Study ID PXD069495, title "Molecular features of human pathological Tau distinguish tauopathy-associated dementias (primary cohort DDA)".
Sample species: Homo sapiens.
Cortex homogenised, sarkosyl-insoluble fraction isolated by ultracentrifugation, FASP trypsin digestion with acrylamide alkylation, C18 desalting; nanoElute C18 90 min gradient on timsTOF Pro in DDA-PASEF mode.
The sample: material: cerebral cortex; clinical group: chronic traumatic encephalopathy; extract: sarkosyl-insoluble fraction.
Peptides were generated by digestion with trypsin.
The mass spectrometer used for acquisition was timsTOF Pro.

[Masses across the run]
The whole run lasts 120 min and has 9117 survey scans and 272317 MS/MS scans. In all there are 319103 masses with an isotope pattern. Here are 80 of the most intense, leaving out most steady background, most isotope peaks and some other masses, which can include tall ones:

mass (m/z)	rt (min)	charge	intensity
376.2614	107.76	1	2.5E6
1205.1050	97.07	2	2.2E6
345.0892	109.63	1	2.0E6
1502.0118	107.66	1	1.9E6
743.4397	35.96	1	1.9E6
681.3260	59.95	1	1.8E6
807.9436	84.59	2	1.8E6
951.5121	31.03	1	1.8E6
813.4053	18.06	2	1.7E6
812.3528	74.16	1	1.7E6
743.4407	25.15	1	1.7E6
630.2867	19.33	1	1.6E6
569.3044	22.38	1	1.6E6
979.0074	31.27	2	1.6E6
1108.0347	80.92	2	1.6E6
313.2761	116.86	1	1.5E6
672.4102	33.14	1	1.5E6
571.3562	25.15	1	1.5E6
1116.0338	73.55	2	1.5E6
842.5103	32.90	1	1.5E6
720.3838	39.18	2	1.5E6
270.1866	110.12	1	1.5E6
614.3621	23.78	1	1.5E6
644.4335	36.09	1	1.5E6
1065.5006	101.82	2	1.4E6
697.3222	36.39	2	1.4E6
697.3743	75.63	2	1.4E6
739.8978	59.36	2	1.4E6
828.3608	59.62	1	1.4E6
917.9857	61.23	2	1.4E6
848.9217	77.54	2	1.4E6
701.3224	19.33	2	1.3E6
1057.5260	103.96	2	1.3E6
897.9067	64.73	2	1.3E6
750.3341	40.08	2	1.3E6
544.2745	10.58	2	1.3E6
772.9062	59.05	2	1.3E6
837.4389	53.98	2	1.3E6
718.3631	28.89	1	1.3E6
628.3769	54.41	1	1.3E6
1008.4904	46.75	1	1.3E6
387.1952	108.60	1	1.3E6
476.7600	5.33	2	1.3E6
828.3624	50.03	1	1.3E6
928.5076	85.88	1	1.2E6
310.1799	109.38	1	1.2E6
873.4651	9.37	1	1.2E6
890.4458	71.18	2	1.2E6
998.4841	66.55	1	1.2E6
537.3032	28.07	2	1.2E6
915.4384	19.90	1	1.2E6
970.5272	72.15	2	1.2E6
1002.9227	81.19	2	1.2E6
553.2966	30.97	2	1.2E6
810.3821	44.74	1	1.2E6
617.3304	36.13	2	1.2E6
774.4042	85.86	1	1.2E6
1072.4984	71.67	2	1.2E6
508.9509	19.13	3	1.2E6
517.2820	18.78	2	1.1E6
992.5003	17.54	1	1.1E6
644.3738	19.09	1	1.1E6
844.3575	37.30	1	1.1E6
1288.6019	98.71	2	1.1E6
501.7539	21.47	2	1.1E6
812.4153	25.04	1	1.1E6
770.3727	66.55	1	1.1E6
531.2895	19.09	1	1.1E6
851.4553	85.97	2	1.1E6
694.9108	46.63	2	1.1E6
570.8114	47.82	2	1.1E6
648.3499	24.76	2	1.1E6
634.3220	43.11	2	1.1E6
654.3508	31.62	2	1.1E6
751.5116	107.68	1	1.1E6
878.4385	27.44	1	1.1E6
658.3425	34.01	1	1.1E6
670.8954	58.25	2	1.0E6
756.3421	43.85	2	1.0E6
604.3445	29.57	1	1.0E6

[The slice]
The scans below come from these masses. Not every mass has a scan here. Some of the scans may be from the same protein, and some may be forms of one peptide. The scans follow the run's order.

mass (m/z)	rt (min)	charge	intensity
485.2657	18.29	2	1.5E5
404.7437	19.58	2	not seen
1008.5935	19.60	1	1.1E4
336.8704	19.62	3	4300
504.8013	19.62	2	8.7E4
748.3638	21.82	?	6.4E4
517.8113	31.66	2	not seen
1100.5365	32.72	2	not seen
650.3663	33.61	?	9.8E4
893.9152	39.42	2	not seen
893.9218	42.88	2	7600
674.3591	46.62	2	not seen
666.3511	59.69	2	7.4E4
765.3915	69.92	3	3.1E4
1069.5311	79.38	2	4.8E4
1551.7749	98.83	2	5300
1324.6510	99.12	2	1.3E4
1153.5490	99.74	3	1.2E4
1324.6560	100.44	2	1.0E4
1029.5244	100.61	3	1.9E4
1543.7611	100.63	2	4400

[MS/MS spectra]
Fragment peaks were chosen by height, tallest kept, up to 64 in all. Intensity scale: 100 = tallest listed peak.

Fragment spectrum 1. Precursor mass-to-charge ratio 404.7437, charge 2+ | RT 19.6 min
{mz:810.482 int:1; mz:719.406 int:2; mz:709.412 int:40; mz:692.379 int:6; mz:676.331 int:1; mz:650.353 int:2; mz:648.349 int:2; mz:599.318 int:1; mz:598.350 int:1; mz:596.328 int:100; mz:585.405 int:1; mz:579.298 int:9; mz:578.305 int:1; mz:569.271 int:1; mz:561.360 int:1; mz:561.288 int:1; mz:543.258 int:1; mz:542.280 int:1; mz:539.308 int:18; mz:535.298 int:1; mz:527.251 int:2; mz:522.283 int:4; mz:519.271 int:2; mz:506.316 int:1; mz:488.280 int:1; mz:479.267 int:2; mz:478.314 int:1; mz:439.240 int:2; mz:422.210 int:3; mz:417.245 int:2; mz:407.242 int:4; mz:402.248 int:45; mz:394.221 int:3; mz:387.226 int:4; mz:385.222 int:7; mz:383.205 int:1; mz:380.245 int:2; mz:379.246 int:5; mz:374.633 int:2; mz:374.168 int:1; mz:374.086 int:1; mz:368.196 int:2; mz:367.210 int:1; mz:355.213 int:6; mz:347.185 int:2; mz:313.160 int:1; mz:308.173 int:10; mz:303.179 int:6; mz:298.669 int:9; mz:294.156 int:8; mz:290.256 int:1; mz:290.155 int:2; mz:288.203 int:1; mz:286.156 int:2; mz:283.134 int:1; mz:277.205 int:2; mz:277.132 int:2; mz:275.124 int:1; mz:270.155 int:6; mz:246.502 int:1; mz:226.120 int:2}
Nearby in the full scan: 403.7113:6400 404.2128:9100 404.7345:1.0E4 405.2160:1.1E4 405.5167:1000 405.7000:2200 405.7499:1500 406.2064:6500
Interpreted peaks: y5 596.328, y3 402.248, y6 709.412, y4 539.308, LGH internal 308.173, y5-NH3 579.298, y5 2+ 298.669, GHV internal 294.156, y3-NH3 385.222, y4 2+ 270.155, y2 303.179, y6 2+ 355.213, y6-NH3 692.379, a4 379.246, y4-NH3 522.283, b4 407.242, y5-NH3 2+ 290.155, y2-NH3 286.156, a5 478.314, b5 506.316
Likeliest peptide: VLGHVQR
Confidence: 98%

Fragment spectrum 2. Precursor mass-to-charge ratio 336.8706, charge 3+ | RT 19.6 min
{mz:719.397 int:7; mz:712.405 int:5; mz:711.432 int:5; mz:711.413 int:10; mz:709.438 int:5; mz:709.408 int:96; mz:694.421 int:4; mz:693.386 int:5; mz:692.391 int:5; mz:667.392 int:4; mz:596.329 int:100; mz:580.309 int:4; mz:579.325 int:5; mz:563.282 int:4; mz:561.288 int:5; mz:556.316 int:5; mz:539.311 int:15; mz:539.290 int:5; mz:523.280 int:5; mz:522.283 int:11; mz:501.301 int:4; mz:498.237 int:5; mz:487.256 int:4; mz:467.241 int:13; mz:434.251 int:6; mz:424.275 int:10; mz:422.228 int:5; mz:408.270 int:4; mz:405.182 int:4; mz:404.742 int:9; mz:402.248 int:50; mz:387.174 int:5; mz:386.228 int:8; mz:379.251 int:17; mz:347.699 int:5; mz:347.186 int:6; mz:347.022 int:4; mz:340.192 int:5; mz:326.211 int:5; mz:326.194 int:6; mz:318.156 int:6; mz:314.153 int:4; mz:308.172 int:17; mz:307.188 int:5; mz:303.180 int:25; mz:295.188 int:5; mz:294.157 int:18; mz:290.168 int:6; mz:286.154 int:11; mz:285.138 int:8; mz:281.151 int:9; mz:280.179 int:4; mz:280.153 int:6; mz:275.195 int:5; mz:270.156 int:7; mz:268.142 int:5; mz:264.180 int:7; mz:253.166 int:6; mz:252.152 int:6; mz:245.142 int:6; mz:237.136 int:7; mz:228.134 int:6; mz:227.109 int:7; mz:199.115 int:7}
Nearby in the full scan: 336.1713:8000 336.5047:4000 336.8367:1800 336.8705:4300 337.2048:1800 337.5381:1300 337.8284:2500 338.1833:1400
Against scan 1, the neutral mass is about 200.12 Da heavier. The peaks in common include that scan's y2, y3, y4, y4 2+, y5 and y6.
Interpreted peaks: y5 596.329, y6 709.408, y3 402.248, y2 303.180, GHV internal 294.157, LGH internal 308.172, y4 539.311, y2-NH3 286.154, y4-NH3 522.283, y7 2+ 404.742, y4 2+ 270.156, HV internal 237.136, VQ internal 228.134, y6-NH3 692.391
Likeliest peptide: VTVLGHVQR
Confidence: 99%

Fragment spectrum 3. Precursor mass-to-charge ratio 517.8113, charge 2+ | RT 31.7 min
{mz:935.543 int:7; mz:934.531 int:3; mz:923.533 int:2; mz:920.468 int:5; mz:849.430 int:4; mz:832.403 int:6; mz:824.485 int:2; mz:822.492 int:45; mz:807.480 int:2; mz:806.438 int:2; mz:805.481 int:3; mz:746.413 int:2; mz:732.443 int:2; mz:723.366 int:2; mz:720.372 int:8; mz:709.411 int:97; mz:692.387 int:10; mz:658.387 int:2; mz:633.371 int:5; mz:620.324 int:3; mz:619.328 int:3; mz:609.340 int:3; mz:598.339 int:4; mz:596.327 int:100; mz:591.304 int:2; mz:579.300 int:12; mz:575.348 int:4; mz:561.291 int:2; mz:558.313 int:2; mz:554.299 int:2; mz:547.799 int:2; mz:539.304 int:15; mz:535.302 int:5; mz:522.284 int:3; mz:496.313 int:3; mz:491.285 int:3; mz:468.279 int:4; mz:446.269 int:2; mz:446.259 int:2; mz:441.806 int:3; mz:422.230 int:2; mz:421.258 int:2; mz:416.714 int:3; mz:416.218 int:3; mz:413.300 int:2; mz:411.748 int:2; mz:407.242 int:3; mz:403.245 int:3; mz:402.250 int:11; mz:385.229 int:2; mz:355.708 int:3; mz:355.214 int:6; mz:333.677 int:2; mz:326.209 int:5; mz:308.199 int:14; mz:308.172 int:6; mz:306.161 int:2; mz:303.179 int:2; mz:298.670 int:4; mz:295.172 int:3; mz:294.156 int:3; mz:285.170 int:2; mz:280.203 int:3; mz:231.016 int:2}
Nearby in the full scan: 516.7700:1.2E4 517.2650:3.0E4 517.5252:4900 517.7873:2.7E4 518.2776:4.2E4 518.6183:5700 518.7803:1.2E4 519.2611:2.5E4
Interpreted peaks: none
Likeliest peptide: no peptide assigned

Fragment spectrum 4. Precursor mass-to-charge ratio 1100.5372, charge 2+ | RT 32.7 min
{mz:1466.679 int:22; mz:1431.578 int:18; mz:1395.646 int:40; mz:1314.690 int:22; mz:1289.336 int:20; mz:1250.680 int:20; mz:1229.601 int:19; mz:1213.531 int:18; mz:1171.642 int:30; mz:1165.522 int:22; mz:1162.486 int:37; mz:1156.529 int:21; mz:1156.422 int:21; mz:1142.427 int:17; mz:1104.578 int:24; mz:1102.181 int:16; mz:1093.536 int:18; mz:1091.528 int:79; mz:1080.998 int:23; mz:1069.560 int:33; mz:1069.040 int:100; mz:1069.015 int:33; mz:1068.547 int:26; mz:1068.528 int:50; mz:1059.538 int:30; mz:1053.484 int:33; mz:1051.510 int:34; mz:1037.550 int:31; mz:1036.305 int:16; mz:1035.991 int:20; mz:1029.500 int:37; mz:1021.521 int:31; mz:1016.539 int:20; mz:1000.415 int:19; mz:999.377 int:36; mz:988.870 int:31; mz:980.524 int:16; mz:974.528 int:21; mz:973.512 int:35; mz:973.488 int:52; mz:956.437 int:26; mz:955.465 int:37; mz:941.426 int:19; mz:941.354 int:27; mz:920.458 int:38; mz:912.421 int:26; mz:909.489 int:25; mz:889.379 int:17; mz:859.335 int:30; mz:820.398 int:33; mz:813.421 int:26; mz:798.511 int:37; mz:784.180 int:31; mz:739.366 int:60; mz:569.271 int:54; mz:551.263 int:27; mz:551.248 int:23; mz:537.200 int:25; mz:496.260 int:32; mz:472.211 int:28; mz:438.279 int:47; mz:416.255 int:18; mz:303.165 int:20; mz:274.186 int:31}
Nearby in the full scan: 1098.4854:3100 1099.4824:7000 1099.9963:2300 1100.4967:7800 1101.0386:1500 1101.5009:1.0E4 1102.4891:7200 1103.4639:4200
Interpreted peaks: precursor-H2O 2+ 1091.528, b8 739.366, b6 569.271, y10 973.488, precursor-CH4SO 2+ 1068.528, b15 1395.646, y2 274.186, b6-H2O 551.263, y10-NH3 956.437, b16 1466.679, b12 1156.529, y4 416.255, y11-CH4SO 980.524
Likeliest peptide: SGSHTVAVM[Oxidation]NVGAPAAGM[Oxidation]NAAVR
Confidence: 90%

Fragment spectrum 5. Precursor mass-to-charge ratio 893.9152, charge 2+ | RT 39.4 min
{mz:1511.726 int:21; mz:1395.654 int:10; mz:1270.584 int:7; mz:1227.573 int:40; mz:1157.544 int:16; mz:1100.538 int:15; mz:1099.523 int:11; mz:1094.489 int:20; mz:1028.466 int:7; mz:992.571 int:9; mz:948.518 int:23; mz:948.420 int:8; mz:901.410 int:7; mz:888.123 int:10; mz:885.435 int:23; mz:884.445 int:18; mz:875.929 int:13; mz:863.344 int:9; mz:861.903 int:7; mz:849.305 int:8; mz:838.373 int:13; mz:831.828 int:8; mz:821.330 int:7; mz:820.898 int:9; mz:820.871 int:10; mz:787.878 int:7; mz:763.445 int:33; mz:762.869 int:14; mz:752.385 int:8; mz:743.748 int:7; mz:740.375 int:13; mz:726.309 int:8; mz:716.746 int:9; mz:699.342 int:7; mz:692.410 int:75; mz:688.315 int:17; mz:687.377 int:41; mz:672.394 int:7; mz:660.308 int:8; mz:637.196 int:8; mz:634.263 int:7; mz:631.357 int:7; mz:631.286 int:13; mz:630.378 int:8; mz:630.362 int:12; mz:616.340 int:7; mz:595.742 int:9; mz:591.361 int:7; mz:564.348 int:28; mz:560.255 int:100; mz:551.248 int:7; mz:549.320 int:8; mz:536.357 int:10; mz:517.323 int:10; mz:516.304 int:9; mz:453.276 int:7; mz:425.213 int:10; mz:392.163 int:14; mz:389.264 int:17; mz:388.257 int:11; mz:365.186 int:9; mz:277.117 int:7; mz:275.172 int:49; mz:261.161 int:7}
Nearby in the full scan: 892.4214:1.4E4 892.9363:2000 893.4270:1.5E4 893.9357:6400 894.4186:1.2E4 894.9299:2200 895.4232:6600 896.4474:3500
Interpreted peaks: y6 560.255, b13 1227.573, y8 688.315, y4 392.163, y7 631.286, b11 1099.523, b15 1395.654, SHTV internal 425.213, b6-H2O 551.248, y10 901.410
Likeliest peptide: SGSHTVAVM[Oxidation]NVGAPAAGMN
Confidence: 60%

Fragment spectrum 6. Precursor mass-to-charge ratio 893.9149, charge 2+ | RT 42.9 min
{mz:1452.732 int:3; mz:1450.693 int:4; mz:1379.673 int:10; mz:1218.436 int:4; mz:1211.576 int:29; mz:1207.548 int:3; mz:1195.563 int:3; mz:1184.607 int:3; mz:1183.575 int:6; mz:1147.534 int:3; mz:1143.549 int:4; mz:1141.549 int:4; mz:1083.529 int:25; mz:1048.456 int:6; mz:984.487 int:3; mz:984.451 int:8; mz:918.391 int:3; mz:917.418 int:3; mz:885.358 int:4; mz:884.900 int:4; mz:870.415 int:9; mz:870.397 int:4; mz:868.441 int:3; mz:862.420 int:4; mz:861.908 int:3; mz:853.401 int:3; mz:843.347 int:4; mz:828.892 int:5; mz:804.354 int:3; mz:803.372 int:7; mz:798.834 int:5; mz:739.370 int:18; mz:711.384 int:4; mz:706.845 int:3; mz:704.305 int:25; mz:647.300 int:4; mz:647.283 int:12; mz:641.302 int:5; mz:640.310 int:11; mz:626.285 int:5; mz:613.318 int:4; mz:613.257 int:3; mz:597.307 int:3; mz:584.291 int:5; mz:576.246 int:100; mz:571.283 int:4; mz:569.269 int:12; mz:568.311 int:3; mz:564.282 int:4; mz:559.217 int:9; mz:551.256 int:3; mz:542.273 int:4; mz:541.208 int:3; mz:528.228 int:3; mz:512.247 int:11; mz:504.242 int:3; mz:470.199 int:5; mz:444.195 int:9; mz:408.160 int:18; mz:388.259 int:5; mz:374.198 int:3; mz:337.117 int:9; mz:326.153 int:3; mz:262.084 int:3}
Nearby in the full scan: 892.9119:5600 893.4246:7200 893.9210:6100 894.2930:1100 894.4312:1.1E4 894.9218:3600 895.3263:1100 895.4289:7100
Interpreted peaks: y6 576.246, b13 1211.576, b11 1083.529, y8 704.305, y4 408.160, b8 739.370, b6 569.269, y7 647.283, y6-CH4SO 512.247, b7 640.310, b15 1379.673, y3 337.117, PAAGM[Oxidation] internal 444.195, y6-NH3 559.217, b9 870.415, b10 984.451, y9 803.372, y11 1048.456, b5 470.199, precursor-H2O 2+ 884.900, b16 1450.693, a8 711.384, b11 2+ 542.273, y2-H2O 262.084, y10 917.418, y12 1147.534, b6-H2O 551.256
Likeliest peptide: SGSHTVAVMNVGAPAAGM[Oxidation]N
Confidence: 99%

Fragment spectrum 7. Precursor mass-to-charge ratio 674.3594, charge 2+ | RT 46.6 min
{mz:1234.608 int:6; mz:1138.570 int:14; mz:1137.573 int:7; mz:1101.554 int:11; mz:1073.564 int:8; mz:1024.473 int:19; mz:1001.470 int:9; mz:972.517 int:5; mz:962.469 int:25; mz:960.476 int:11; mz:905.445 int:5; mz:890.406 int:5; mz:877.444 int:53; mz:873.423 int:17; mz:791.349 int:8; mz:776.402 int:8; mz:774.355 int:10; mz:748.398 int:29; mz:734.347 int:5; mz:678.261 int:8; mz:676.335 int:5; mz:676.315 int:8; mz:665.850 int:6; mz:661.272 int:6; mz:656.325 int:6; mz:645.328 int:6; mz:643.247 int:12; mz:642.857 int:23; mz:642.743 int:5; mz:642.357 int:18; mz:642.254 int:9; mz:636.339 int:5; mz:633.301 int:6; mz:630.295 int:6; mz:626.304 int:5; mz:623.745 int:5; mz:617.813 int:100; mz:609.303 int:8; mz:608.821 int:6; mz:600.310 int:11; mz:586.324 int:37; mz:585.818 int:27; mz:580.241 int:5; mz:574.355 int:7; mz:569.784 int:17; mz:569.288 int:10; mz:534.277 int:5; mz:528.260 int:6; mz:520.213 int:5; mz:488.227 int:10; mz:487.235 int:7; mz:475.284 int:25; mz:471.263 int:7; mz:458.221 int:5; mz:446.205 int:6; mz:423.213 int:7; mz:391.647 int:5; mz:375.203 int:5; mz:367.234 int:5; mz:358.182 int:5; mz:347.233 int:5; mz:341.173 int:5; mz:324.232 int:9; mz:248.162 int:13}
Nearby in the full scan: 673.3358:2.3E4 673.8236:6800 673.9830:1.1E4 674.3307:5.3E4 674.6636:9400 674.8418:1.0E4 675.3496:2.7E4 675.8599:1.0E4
Interpreted peaks: y10 2+ 617.813, y7 877.444, y10-CH4SO 2+ isotope 586.324, y6 748.398, y10-CH4SO 2+ 585.818, y4 475.284, precursor-CH4SO 2+ isotope 642.857, y8 1024.473, precursor-CH4SO 2+ 642.357, b7 873.423, y2 248.162, b5 600.310, y9 2+ 569.288, b6 774.355, b3 324.232, b8 1001.470, y10-NH3 2+ 609.303, y9-CH4SO 1073.564, y9 1137.573, b4 471.263, y5 574.355, y10 1234.608, PLM[Oxidation]EC[Propionamide] internal 661.272, precursor-NH3 2+ 665.850, y3 347.233, PLM[Oxidation] internal 358.182
Likeliest peptide: LPLM[Oxidation]EC[Propionamide]VQVTK
Confidence: 99%

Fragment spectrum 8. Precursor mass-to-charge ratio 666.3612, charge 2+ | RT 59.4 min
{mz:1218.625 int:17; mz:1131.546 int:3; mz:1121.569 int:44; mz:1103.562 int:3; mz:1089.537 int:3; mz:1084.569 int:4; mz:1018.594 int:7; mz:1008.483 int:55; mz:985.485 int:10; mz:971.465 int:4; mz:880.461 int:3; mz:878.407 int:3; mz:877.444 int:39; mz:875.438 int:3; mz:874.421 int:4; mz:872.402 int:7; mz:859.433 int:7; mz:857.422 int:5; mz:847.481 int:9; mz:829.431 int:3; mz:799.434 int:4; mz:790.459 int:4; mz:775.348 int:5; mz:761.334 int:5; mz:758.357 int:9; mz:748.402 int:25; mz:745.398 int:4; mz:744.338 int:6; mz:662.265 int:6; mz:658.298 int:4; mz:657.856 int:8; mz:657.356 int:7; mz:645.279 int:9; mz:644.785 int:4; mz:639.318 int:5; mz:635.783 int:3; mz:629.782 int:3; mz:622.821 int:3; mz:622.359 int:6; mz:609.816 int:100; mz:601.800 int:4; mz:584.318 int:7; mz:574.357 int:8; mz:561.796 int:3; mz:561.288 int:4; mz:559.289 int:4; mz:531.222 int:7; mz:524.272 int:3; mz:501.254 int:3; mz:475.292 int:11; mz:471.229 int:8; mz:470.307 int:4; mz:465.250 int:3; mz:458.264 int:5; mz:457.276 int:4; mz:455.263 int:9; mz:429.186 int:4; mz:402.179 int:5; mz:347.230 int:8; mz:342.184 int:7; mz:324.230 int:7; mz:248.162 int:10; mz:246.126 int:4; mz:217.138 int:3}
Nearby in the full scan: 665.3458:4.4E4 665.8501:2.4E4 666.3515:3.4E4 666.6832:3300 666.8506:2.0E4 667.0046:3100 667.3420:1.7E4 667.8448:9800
Relative to scan 7, this peptide measures about 16.00 Da lighter. Recurring here: scan 7's b3, y2, y3, y4, y5, y6 and y7. Shifted by that mass: that scan's b4 to 455.263, b5 to 584.318, b6 to 758.357, b7 to 857.422, b8 to 985.485.
Interpreted peaks: y10 2+ 609.816, y8 1008.483, y9 1121.569, y7 877.444, y6 748.402, y10 1218.625, y4 475.292, y2 248.162, b8 985.485, b4 455.263, PLMEC[Propionamide] internal 645.279, b6 758.357, PLME internal 471.229, y3 347.230, y5 574.357, precursor-H2O 2+ isotope 657.856, b3 324.230, y7-H2O 859.433, b5 584.318, PLM internal 342.184, precursor-H2O 2+ 657.356, EC[Propionamide]VQ internal 531.222, PLMEC[Propionamide]V internal 744.338, b7 857.422, y4-NH3 458.264, C[Propionamide]VQ internal 402.179, y9 2+ 561.288, y4-H2O 457.276, b9 1084.569, y9-H2O 1103.562, a7 829.431
Likeliest peptide: LPLMEC[Propionamide]VQVTK
Confidence: 99%

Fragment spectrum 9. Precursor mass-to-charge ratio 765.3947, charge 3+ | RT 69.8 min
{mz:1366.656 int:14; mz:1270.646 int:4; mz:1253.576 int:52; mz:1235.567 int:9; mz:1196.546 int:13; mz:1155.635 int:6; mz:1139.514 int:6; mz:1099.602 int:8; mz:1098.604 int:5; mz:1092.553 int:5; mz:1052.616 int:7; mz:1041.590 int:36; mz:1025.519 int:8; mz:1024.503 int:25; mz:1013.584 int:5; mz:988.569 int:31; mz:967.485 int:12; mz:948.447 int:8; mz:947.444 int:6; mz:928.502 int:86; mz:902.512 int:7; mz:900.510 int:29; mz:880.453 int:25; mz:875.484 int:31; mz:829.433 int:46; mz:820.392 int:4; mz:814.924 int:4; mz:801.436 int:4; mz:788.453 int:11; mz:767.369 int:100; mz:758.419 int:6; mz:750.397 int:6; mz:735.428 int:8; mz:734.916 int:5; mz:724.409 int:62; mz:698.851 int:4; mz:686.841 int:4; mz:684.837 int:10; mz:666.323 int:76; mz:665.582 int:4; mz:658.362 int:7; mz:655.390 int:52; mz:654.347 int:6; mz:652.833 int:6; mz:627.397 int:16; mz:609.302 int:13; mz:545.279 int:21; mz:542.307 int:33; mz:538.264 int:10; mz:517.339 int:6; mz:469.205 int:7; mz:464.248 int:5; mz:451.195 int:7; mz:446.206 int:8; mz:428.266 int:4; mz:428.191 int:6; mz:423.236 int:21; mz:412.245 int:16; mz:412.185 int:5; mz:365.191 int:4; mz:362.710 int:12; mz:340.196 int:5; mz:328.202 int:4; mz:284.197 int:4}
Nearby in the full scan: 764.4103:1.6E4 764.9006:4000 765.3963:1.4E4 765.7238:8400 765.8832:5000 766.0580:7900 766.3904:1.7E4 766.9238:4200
Interpreted peaks: y7 767.369, b8 928.502, y6 666.323, b6 655.390, y13 1253.576, b7 829.433, b9 1041.590, b5 542.307, a8 900.510, y8 880.453, y10 1024.503, y3 423.236, a6 627.397, y14 1366.656, y5 609.302, y12 1196.546, y9 967.485, y4 538.264, y13-H2O 1235.567, y11 1139.514, b11 1155.635, b10 1098.604, b14-H2O 2+ 698.851, y16 2+ 820.392, a7 801.436, b4 428.266, b16 2+ 814.924, b6 2+ 328.202, b12 1270.646
Likeliest peptide: RGITNLC[Propionamide]VIGGDGSLTGADTFR
Confidence: 99%

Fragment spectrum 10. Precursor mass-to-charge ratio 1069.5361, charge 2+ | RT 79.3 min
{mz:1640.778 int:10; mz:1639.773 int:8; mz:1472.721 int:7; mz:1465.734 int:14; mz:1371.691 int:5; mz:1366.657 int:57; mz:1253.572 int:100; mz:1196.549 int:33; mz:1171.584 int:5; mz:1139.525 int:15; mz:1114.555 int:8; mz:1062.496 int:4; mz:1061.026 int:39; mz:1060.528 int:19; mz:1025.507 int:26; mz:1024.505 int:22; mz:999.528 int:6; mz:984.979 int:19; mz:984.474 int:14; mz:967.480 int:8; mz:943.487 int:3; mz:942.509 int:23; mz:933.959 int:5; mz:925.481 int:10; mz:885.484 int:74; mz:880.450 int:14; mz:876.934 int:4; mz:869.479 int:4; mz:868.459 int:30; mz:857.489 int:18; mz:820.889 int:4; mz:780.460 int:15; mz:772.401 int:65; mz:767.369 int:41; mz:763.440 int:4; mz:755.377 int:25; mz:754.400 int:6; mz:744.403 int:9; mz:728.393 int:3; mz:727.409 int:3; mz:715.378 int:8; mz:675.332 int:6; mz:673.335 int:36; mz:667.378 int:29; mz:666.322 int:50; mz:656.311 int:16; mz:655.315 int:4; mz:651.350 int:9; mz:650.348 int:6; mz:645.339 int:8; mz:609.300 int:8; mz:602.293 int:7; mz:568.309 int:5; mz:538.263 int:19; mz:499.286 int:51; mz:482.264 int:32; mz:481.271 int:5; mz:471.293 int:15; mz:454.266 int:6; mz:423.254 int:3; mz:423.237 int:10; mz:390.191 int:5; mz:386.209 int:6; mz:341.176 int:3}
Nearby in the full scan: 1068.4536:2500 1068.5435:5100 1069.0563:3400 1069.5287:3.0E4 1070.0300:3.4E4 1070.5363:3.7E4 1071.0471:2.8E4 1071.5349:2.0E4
Against scan 9, the neutral mass is about 156.10 Da lighter. The peaks in common include scan 9's y7, y8, y9, y10, y11, y12, y13 and y14. Moved by the same mass: that scan's b5 to 386.209 (b4 here), b6 to 499.286 (b5 here), b7 to 673.335 (b6 here), b8 to 772.401 (b7 here), b9 to 885.484 (b8 here).
Interpreted peaks: y13 1253.572, b8 885.484, b7 772.401, y14 1366.657, b5 499.286, y6 666.322, y7 767.369, precursor-NH3 2+ 1061.026, b6 673.335, y12 1196.549, b5-NH3 482.264, b8-NH3 868.459, y10 isotope 1025.507, b7-NH3 755.377, b9 942.509, y10 1024.505, precursor-H2O 2+ 1060.528, y19 2+ isotope 984.979, y4 538.263, a8 857.489, b6-NH3 656.311, a5 471.293, y11 1139.525, y15 1465.734, y19 2+ 984.474, y8 880.450, y3 423.237, y16 isotope 1640.778, b9-NH3 925.481, a7 744.403, b11 1114.555, y9 967.480, y5 609.300, y16 1639.773, a6 645.339, b15 1472.721, b4 386.209, b7-H2O 754.400, b10 999.528, b14 1371.691, y18 2+ 933.959, b12 1171.584, b5-H2O 481.271, b6-H2O 655.315, y17 2+ 876.934
Likeliest peptide: GITNLC[Propionamide]VIGGDGSLTGADTFR
Confidence: 99%

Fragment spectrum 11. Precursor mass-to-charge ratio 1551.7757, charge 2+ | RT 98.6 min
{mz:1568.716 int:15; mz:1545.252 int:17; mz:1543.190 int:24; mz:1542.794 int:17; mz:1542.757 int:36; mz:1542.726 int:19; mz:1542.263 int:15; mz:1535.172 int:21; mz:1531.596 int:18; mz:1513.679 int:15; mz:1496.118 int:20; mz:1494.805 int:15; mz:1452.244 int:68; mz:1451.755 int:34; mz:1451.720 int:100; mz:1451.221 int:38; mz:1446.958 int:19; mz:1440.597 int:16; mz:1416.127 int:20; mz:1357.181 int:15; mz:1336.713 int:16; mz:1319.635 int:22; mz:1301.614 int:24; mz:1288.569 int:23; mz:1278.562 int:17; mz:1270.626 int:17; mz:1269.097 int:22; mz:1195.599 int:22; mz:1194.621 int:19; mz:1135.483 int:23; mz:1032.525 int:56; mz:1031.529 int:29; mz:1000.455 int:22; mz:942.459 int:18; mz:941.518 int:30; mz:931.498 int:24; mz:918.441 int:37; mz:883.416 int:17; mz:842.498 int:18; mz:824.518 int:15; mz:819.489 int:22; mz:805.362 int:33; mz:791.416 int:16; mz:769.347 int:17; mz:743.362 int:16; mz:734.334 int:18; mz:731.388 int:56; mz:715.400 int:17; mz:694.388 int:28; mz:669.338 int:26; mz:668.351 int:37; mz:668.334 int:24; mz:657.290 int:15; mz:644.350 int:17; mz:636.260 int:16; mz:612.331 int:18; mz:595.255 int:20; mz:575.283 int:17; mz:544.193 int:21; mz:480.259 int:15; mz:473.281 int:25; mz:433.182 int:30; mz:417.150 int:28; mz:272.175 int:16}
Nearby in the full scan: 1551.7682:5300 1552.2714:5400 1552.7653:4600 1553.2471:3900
Interpreted peaks: y7 731.388, b9 918.441, precursor-H2O 2+ 1542.757, b8 805.362, b10 1031.529, y4 473.281, y9 931.498, b7 734.334, y6 644.350
Likeliest peptide: MGVEAVM[Oxidation]ALLEGTPDTPAC[Propionamide]VVSLSGNQAVR
Confidence: 55%
Could also be: M[Oxidation]GVEAVMALLEGTPDTPAC[Propionamide]VVSLSGNQAVR (confidence 30%)
The site of the modification is ambiguous.

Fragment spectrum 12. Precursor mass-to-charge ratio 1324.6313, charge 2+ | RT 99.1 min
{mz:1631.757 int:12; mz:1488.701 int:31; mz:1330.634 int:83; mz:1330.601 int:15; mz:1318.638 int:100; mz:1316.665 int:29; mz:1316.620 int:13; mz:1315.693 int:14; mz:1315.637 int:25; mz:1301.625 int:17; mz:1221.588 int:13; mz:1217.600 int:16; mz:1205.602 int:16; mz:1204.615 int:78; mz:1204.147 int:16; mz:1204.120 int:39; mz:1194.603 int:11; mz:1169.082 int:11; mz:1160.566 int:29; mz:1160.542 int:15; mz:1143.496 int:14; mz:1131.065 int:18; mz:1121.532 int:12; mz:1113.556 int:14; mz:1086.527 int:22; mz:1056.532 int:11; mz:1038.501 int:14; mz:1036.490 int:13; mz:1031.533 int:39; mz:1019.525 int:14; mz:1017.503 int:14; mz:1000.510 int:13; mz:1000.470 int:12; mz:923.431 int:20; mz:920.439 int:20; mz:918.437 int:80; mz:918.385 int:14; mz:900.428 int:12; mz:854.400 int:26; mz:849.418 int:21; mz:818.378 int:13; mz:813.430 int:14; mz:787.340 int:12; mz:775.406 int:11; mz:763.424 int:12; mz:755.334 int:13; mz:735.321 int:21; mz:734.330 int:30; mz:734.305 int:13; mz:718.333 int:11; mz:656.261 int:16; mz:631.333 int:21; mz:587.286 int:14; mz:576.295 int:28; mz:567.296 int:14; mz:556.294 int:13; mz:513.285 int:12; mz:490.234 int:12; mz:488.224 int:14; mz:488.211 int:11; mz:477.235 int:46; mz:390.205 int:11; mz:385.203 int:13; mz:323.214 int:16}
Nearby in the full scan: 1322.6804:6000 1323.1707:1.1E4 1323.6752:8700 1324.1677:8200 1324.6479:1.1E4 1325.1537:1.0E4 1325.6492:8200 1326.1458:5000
Interpreted peaks: b13 1318.638, y13 1330.634, b9 918.437, y5 477.235, b10 1031.533, y15 1488.701, b7 734.330, b11 1160.566, y6 576.295, precursor-H2O 2+ 1315.637, y8 849.418, y9 920.439, b12 1217.600, b5 488.224, b6 587.286, y10 1017.503, y10-NH3 1000.470, b16 1631.757, b9-H2O 900.428, b8-H2O 787.340, y4 390.205
Likeliest peptide: MGVEAVM[Oxidation]ALLEGTPDTPAC[Propionamide]VVSLSGN
Confidence: 98%

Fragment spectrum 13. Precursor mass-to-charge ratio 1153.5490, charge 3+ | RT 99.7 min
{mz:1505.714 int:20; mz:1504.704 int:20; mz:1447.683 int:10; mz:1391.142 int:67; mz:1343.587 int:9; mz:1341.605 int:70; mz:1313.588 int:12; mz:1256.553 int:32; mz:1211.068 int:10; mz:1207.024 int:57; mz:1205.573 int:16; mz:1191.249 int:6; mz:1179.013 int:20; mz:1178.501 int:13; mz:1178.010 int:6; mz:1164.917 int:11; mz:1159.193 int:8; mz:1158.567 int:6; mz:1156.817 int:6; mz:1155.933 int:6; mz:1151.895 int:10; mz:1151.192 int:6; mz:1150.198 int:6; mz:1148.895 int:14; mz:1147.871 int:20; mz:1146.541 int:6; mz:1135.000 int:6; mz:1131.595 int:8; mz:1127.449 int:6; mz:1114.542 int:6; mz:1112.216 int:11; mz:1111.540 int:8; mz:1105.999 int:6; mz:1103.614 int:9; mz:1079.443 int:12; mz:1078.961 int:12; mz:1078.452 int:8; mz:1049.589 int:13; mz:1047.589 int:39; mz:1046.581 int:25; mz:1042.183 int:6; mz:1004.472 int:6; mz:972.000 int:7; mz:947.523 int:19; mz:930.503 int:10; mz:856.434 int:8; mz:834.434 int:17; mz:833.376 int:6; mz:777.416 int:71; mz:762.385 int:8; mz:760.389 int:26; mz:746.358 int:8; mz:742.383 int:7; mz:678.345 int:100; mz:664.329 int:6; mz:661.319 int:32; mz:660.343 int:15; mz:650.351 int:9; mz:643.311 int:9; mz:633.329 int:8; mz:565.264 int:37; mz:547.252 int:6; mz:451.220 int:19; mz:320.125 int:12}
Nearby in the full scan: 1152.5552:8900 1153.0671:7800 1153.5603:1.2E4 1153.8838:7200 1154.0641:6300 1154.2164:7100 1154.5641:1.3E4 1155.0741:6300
Interpreted peaks: b6 678.345, b7 777.416, y25 2+ 1341.605, y26 2+ 1391.142, y22 2+ 1207.024, b5 565.264, b6-NH3 661.319, y23 2+ 1256.553, b7-NH3 760.389, b10 1046.581, y21 2+ isotope 1179.013, precursor-NH3 3+ 1147.871, y28 2+ 1504.704, b4 451.220, b9 947.523, b8 834.434, b6-H2O 660.343, y21 2+ 1178.501, y19 2+ isotope 1078.961, b3-H2O 320.125, y27 2+ 1447.683, b9-NH3 930.503, a6 650.351, b11 1103.614, y19 2+ 1078.452, y8 856.434, b5-H2O 547.252, y20 2+ 1135.000
Likeliest peptide: SSYLNIVGLVGSIDNDFC[Propionamide]GTDM[Oxidation]TIGTDSALHR
Confidence: 90%

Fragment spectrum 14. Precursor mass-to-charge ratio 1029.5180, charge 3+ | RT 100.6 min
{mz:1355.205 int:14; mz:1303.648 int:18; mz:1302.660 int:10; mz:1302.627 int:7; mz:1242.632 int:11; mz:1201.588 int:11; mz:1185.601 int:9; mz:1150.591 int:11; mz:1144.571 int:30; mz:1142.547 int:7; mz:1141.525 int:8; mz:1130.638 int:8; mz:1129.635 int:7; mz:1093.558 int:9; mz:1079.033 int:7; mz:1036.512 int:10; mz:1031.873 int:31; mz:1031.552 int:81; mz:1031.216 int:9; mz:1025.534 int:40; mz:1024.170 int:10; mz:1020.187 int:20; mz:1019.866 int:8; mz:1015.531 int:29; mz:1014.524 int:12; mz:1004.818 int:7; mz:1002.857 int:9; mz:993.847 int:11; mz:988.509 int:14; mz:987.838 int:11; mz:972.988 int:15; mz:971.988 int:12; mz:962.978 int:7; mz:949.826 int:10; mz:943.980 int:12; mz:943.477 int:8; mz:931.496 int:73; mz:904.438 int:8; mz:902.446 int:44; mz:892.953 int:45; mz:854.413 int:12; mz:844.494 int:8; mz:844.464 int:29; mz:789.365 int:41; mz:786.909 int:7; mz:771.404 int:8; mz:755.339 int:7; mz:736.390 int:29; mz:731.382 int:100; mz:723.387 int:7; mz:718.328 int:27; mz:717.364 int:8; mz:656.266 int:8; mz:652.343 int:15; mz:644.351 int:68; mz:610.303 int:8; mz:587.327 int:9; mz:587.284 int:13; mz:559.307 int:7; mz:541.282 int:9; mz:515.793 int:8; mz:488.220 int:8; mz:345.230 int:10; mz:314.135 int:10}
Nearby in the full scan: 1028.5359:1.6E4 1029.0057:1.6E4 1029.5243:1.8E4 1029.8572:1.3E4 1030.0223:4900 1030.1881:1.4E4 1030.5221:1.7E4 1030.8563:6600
Interpreted peaks: y7 731.382, y9 931.496, y6 644.351, y17 2+ 892.953, b9 902.446, b8 789.365, b11 1144.571, b10 1015.531, y8 844.464, y14 2+ 736.390, b7 718.328, y12 2+ 652.343, b6 587.284, y19 2+ 971.988, y18 2+ isotope 943.980, b12 1201.588, TPD internal 314.135, y3 345.230, y20 2+ 1036.512, y5 587.327, PAC[Propionamide]VV internal 541.282, y18 2+ 943.477, y11 isotope 1130.638, b5 488.220, y10 2+ 515.793, y11 1129.635, y19-H2O 2+ 962.978, y15 2+ 786.909
Likeliest peptide: MGVEAVMALLEGTPDTPAC[Propionamide]VVSLSGNQAVR
Confidence: 99%

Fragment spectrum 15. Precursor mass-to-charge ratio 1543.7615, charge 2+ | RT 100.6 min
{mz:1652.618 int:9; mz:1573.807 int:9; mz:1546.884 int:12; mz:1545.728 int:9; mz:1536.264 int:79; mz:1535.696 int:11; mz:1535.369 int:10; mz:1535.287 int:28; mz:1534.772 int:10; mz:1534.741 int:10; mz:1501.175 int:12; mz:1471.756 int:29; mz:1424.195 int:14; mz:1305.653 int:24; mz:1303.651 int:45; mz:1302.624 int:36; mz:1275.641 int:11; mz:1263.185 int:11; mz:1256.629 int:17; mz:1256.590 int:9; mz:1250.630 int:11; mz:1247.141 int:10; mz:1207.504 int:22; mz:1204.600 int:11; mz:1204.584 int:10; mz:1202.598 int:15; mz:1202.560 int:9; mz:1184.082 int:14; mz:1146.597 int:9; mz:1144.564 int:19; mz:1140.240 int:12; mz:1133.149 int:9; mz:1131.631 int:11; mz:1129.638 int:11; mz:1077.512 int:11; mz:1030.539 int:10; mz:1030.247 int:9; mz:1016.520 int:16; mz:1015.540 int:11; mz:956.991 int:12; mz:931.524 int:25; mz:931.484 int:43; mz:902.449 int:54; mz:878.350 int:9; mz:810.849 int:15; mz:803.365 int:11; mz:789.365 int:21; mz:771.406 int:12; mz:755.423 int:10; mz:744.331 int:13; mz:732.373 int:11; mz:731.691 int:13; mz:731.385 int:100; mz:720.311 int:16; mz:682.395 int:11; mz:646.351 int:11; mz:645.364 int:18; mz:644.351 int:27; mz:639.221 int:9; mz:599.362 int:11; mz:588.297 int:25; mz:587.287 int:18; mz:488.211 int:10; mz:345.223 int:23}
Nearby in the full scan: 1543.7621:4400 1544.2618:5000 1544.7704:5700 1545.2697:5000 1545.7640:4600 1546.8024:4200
The same neutral mass as scan 14, at another charge and at about the same time. Shared peaks include scan 14's b9, b10, b11, y3, y6, y7, y9 and y11.
Interpreted peaks: y7 731.385, b9 902.449, y9 931.484, b13 1302.624, y14 1471.756, precursor-NH3 2+ 1535.287, y6 644.351, y3 345.223, b8 789.365, b11 1144.564, b6 587.287, b10 1015.540, y24 2+ 1250.630, y11 1129.638, precursor-H2O 2+ 1534.772, b5 488.211
Likeliest peptide: MGVEAVMALLEGTPDTPAC[Propionamide]VVSLSGNQAVR
Confidence: 90%

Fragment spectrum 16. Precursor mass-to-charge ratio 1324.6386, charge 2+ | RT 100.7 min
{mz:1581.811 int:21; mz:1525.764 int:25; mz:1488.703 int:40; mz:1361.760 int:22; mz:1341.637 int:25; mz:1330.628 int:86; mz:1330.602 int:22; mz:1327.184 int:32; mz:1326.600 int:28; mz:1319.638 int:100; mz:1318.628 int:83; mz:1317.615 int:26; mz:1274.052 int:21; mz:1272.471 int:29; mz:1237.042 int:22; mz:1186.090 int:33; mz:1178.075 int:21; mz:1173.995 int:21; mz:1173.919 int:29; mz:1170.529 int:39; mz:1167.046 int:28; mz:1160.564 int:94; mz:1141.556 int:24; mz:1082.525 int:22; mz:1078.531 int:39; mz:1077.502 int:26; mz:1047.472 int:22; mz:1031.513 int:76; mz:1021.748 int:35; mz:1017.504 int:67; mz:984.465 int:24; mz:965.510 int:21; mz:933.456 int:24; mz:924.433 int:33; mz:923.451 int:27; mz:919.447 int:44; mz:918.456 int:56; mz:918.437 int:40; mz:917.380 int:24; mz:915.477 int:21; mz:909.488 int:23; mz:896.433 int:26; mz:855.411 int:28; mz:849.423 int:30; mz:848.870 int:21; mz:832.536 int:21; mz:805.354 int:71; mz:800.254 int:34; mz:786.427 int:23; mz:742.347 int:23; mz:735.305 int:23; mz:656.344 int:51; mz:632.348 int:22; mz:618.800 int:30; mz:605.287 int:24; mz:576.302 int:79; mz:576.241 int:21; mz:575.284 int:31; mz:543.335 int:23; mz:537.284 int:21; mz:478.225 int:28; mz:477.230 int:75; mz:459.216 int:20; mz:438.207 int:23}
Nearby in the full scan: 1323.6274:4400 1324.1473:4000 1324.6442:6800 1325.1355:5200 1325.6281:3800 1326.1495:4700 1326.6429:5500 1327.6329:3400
Same precursor as scan 12, but 2 min later. Shared peaks include that scan's b11, b13, y5, y6, y8, y10, y13 and y15.
Interpreted peaks: b13 isotope 1319.638, b11 1160.564, y13 1330.628, b13 1318.628, y6 576.302, b10 1031.513, y5 477.230, b8 805.354, y10 1017.504, b9 isotope 919.447, b9 918.437, y15 1488.703, y8 849.423, y5-H2O 459.216
Likeliest peptide: MGVEAVM[Oxidation]ALLEGTPDTPAC[Propionamide]VVSLSGN
Confidence: 85%
Could also be: M[Oxidation]GVEAVMALLEGTPDTPAC[Propionamide]VVSLSGN (confidence 5%)
The site of the modification is ambiguous.

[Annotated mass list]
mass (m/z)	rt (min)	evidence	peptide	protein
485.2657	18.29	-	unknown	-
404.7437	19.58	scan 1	VLGHVQR	PFKM (or a close relative)
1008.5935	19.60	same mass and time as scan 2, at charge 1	VTVLGHVQR	PFKM (or a close relative)
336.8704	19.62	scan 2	VTVLGHVQR	PFKM (or a close relative)
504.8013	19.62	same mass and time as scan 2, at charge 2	VTVLGHVQR	PFKM (or a close relative)
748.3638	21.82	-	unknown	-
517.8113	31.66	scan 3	unknown	-
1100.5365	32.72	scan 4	SGSHTVAVM[Oxidation]NVGAPAAGM[Oxidation]NAAVR	PFKM
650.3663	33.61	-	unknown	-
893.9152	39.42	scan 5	SGSHTVAVM[Oxidation]NVGAPAAGMN (uncertain)	PFKM, if the peptide is right
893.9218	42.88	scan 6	SGSHTVAVMNVGAPAAGM[Oxidation]N	PFKM
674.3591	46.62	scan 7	LPLM[Oxidation]EC[Propionamide]VQVTK	PFKM
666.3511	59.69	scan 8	LPLMEC[Propionamide]VQVTK	PFKM
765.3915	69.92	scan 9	RGITNLC[Propionamide]VIGGDGSLTGADTFR	PFKM
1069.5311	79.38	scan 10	GITNLC[Propionamide]VIGGDGSLTGADTFR	PFKM
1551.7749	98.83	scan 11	MGVEAVM[Oxidation]ALLEGTPDTPAC[Propionamide]VVSLSGNQAVR (site uncertain)	PFKM
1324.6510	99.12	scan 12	MGVEAVM[Oxidation]ALLEGTPDTPAC[Propionamide]VVSLSGN	PFKM
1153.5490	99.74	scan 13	SSYLNIVGLVGSIDNDFC[Propionamide]GTDM[Oxidation]TIGTDSALHR	PFKM
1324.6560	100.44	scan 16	MGVEAVM[Oxidation]ALLEGTPDTPAC[Propionamide]VVSLSGN (site uncertain)	PFKM
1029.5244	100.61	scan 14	MGVEAVMALLEGTPDTPAC[Propionamide]VVSLSGNQAVR	PFKM
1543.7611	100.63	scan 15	MGVEAVMALLEGTPDTPAC[Propionamide]VVSLSGNQAVR	PFKM

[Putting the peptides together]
- Scans 1, 2, 4, 6, 7, 8, 9, 10, 11, 12, 13, 14, 15 and 16: 10 peptides of ATP-dependent 6-phosphofructokinase, muscle type (PFKM, P08237). These scans cover residues 108-129, 153-184, 293-301, 316-356 and 398-420 of its 780 residues. 2 of the peptides could also come from a close relative. Scan 5 may belong here too.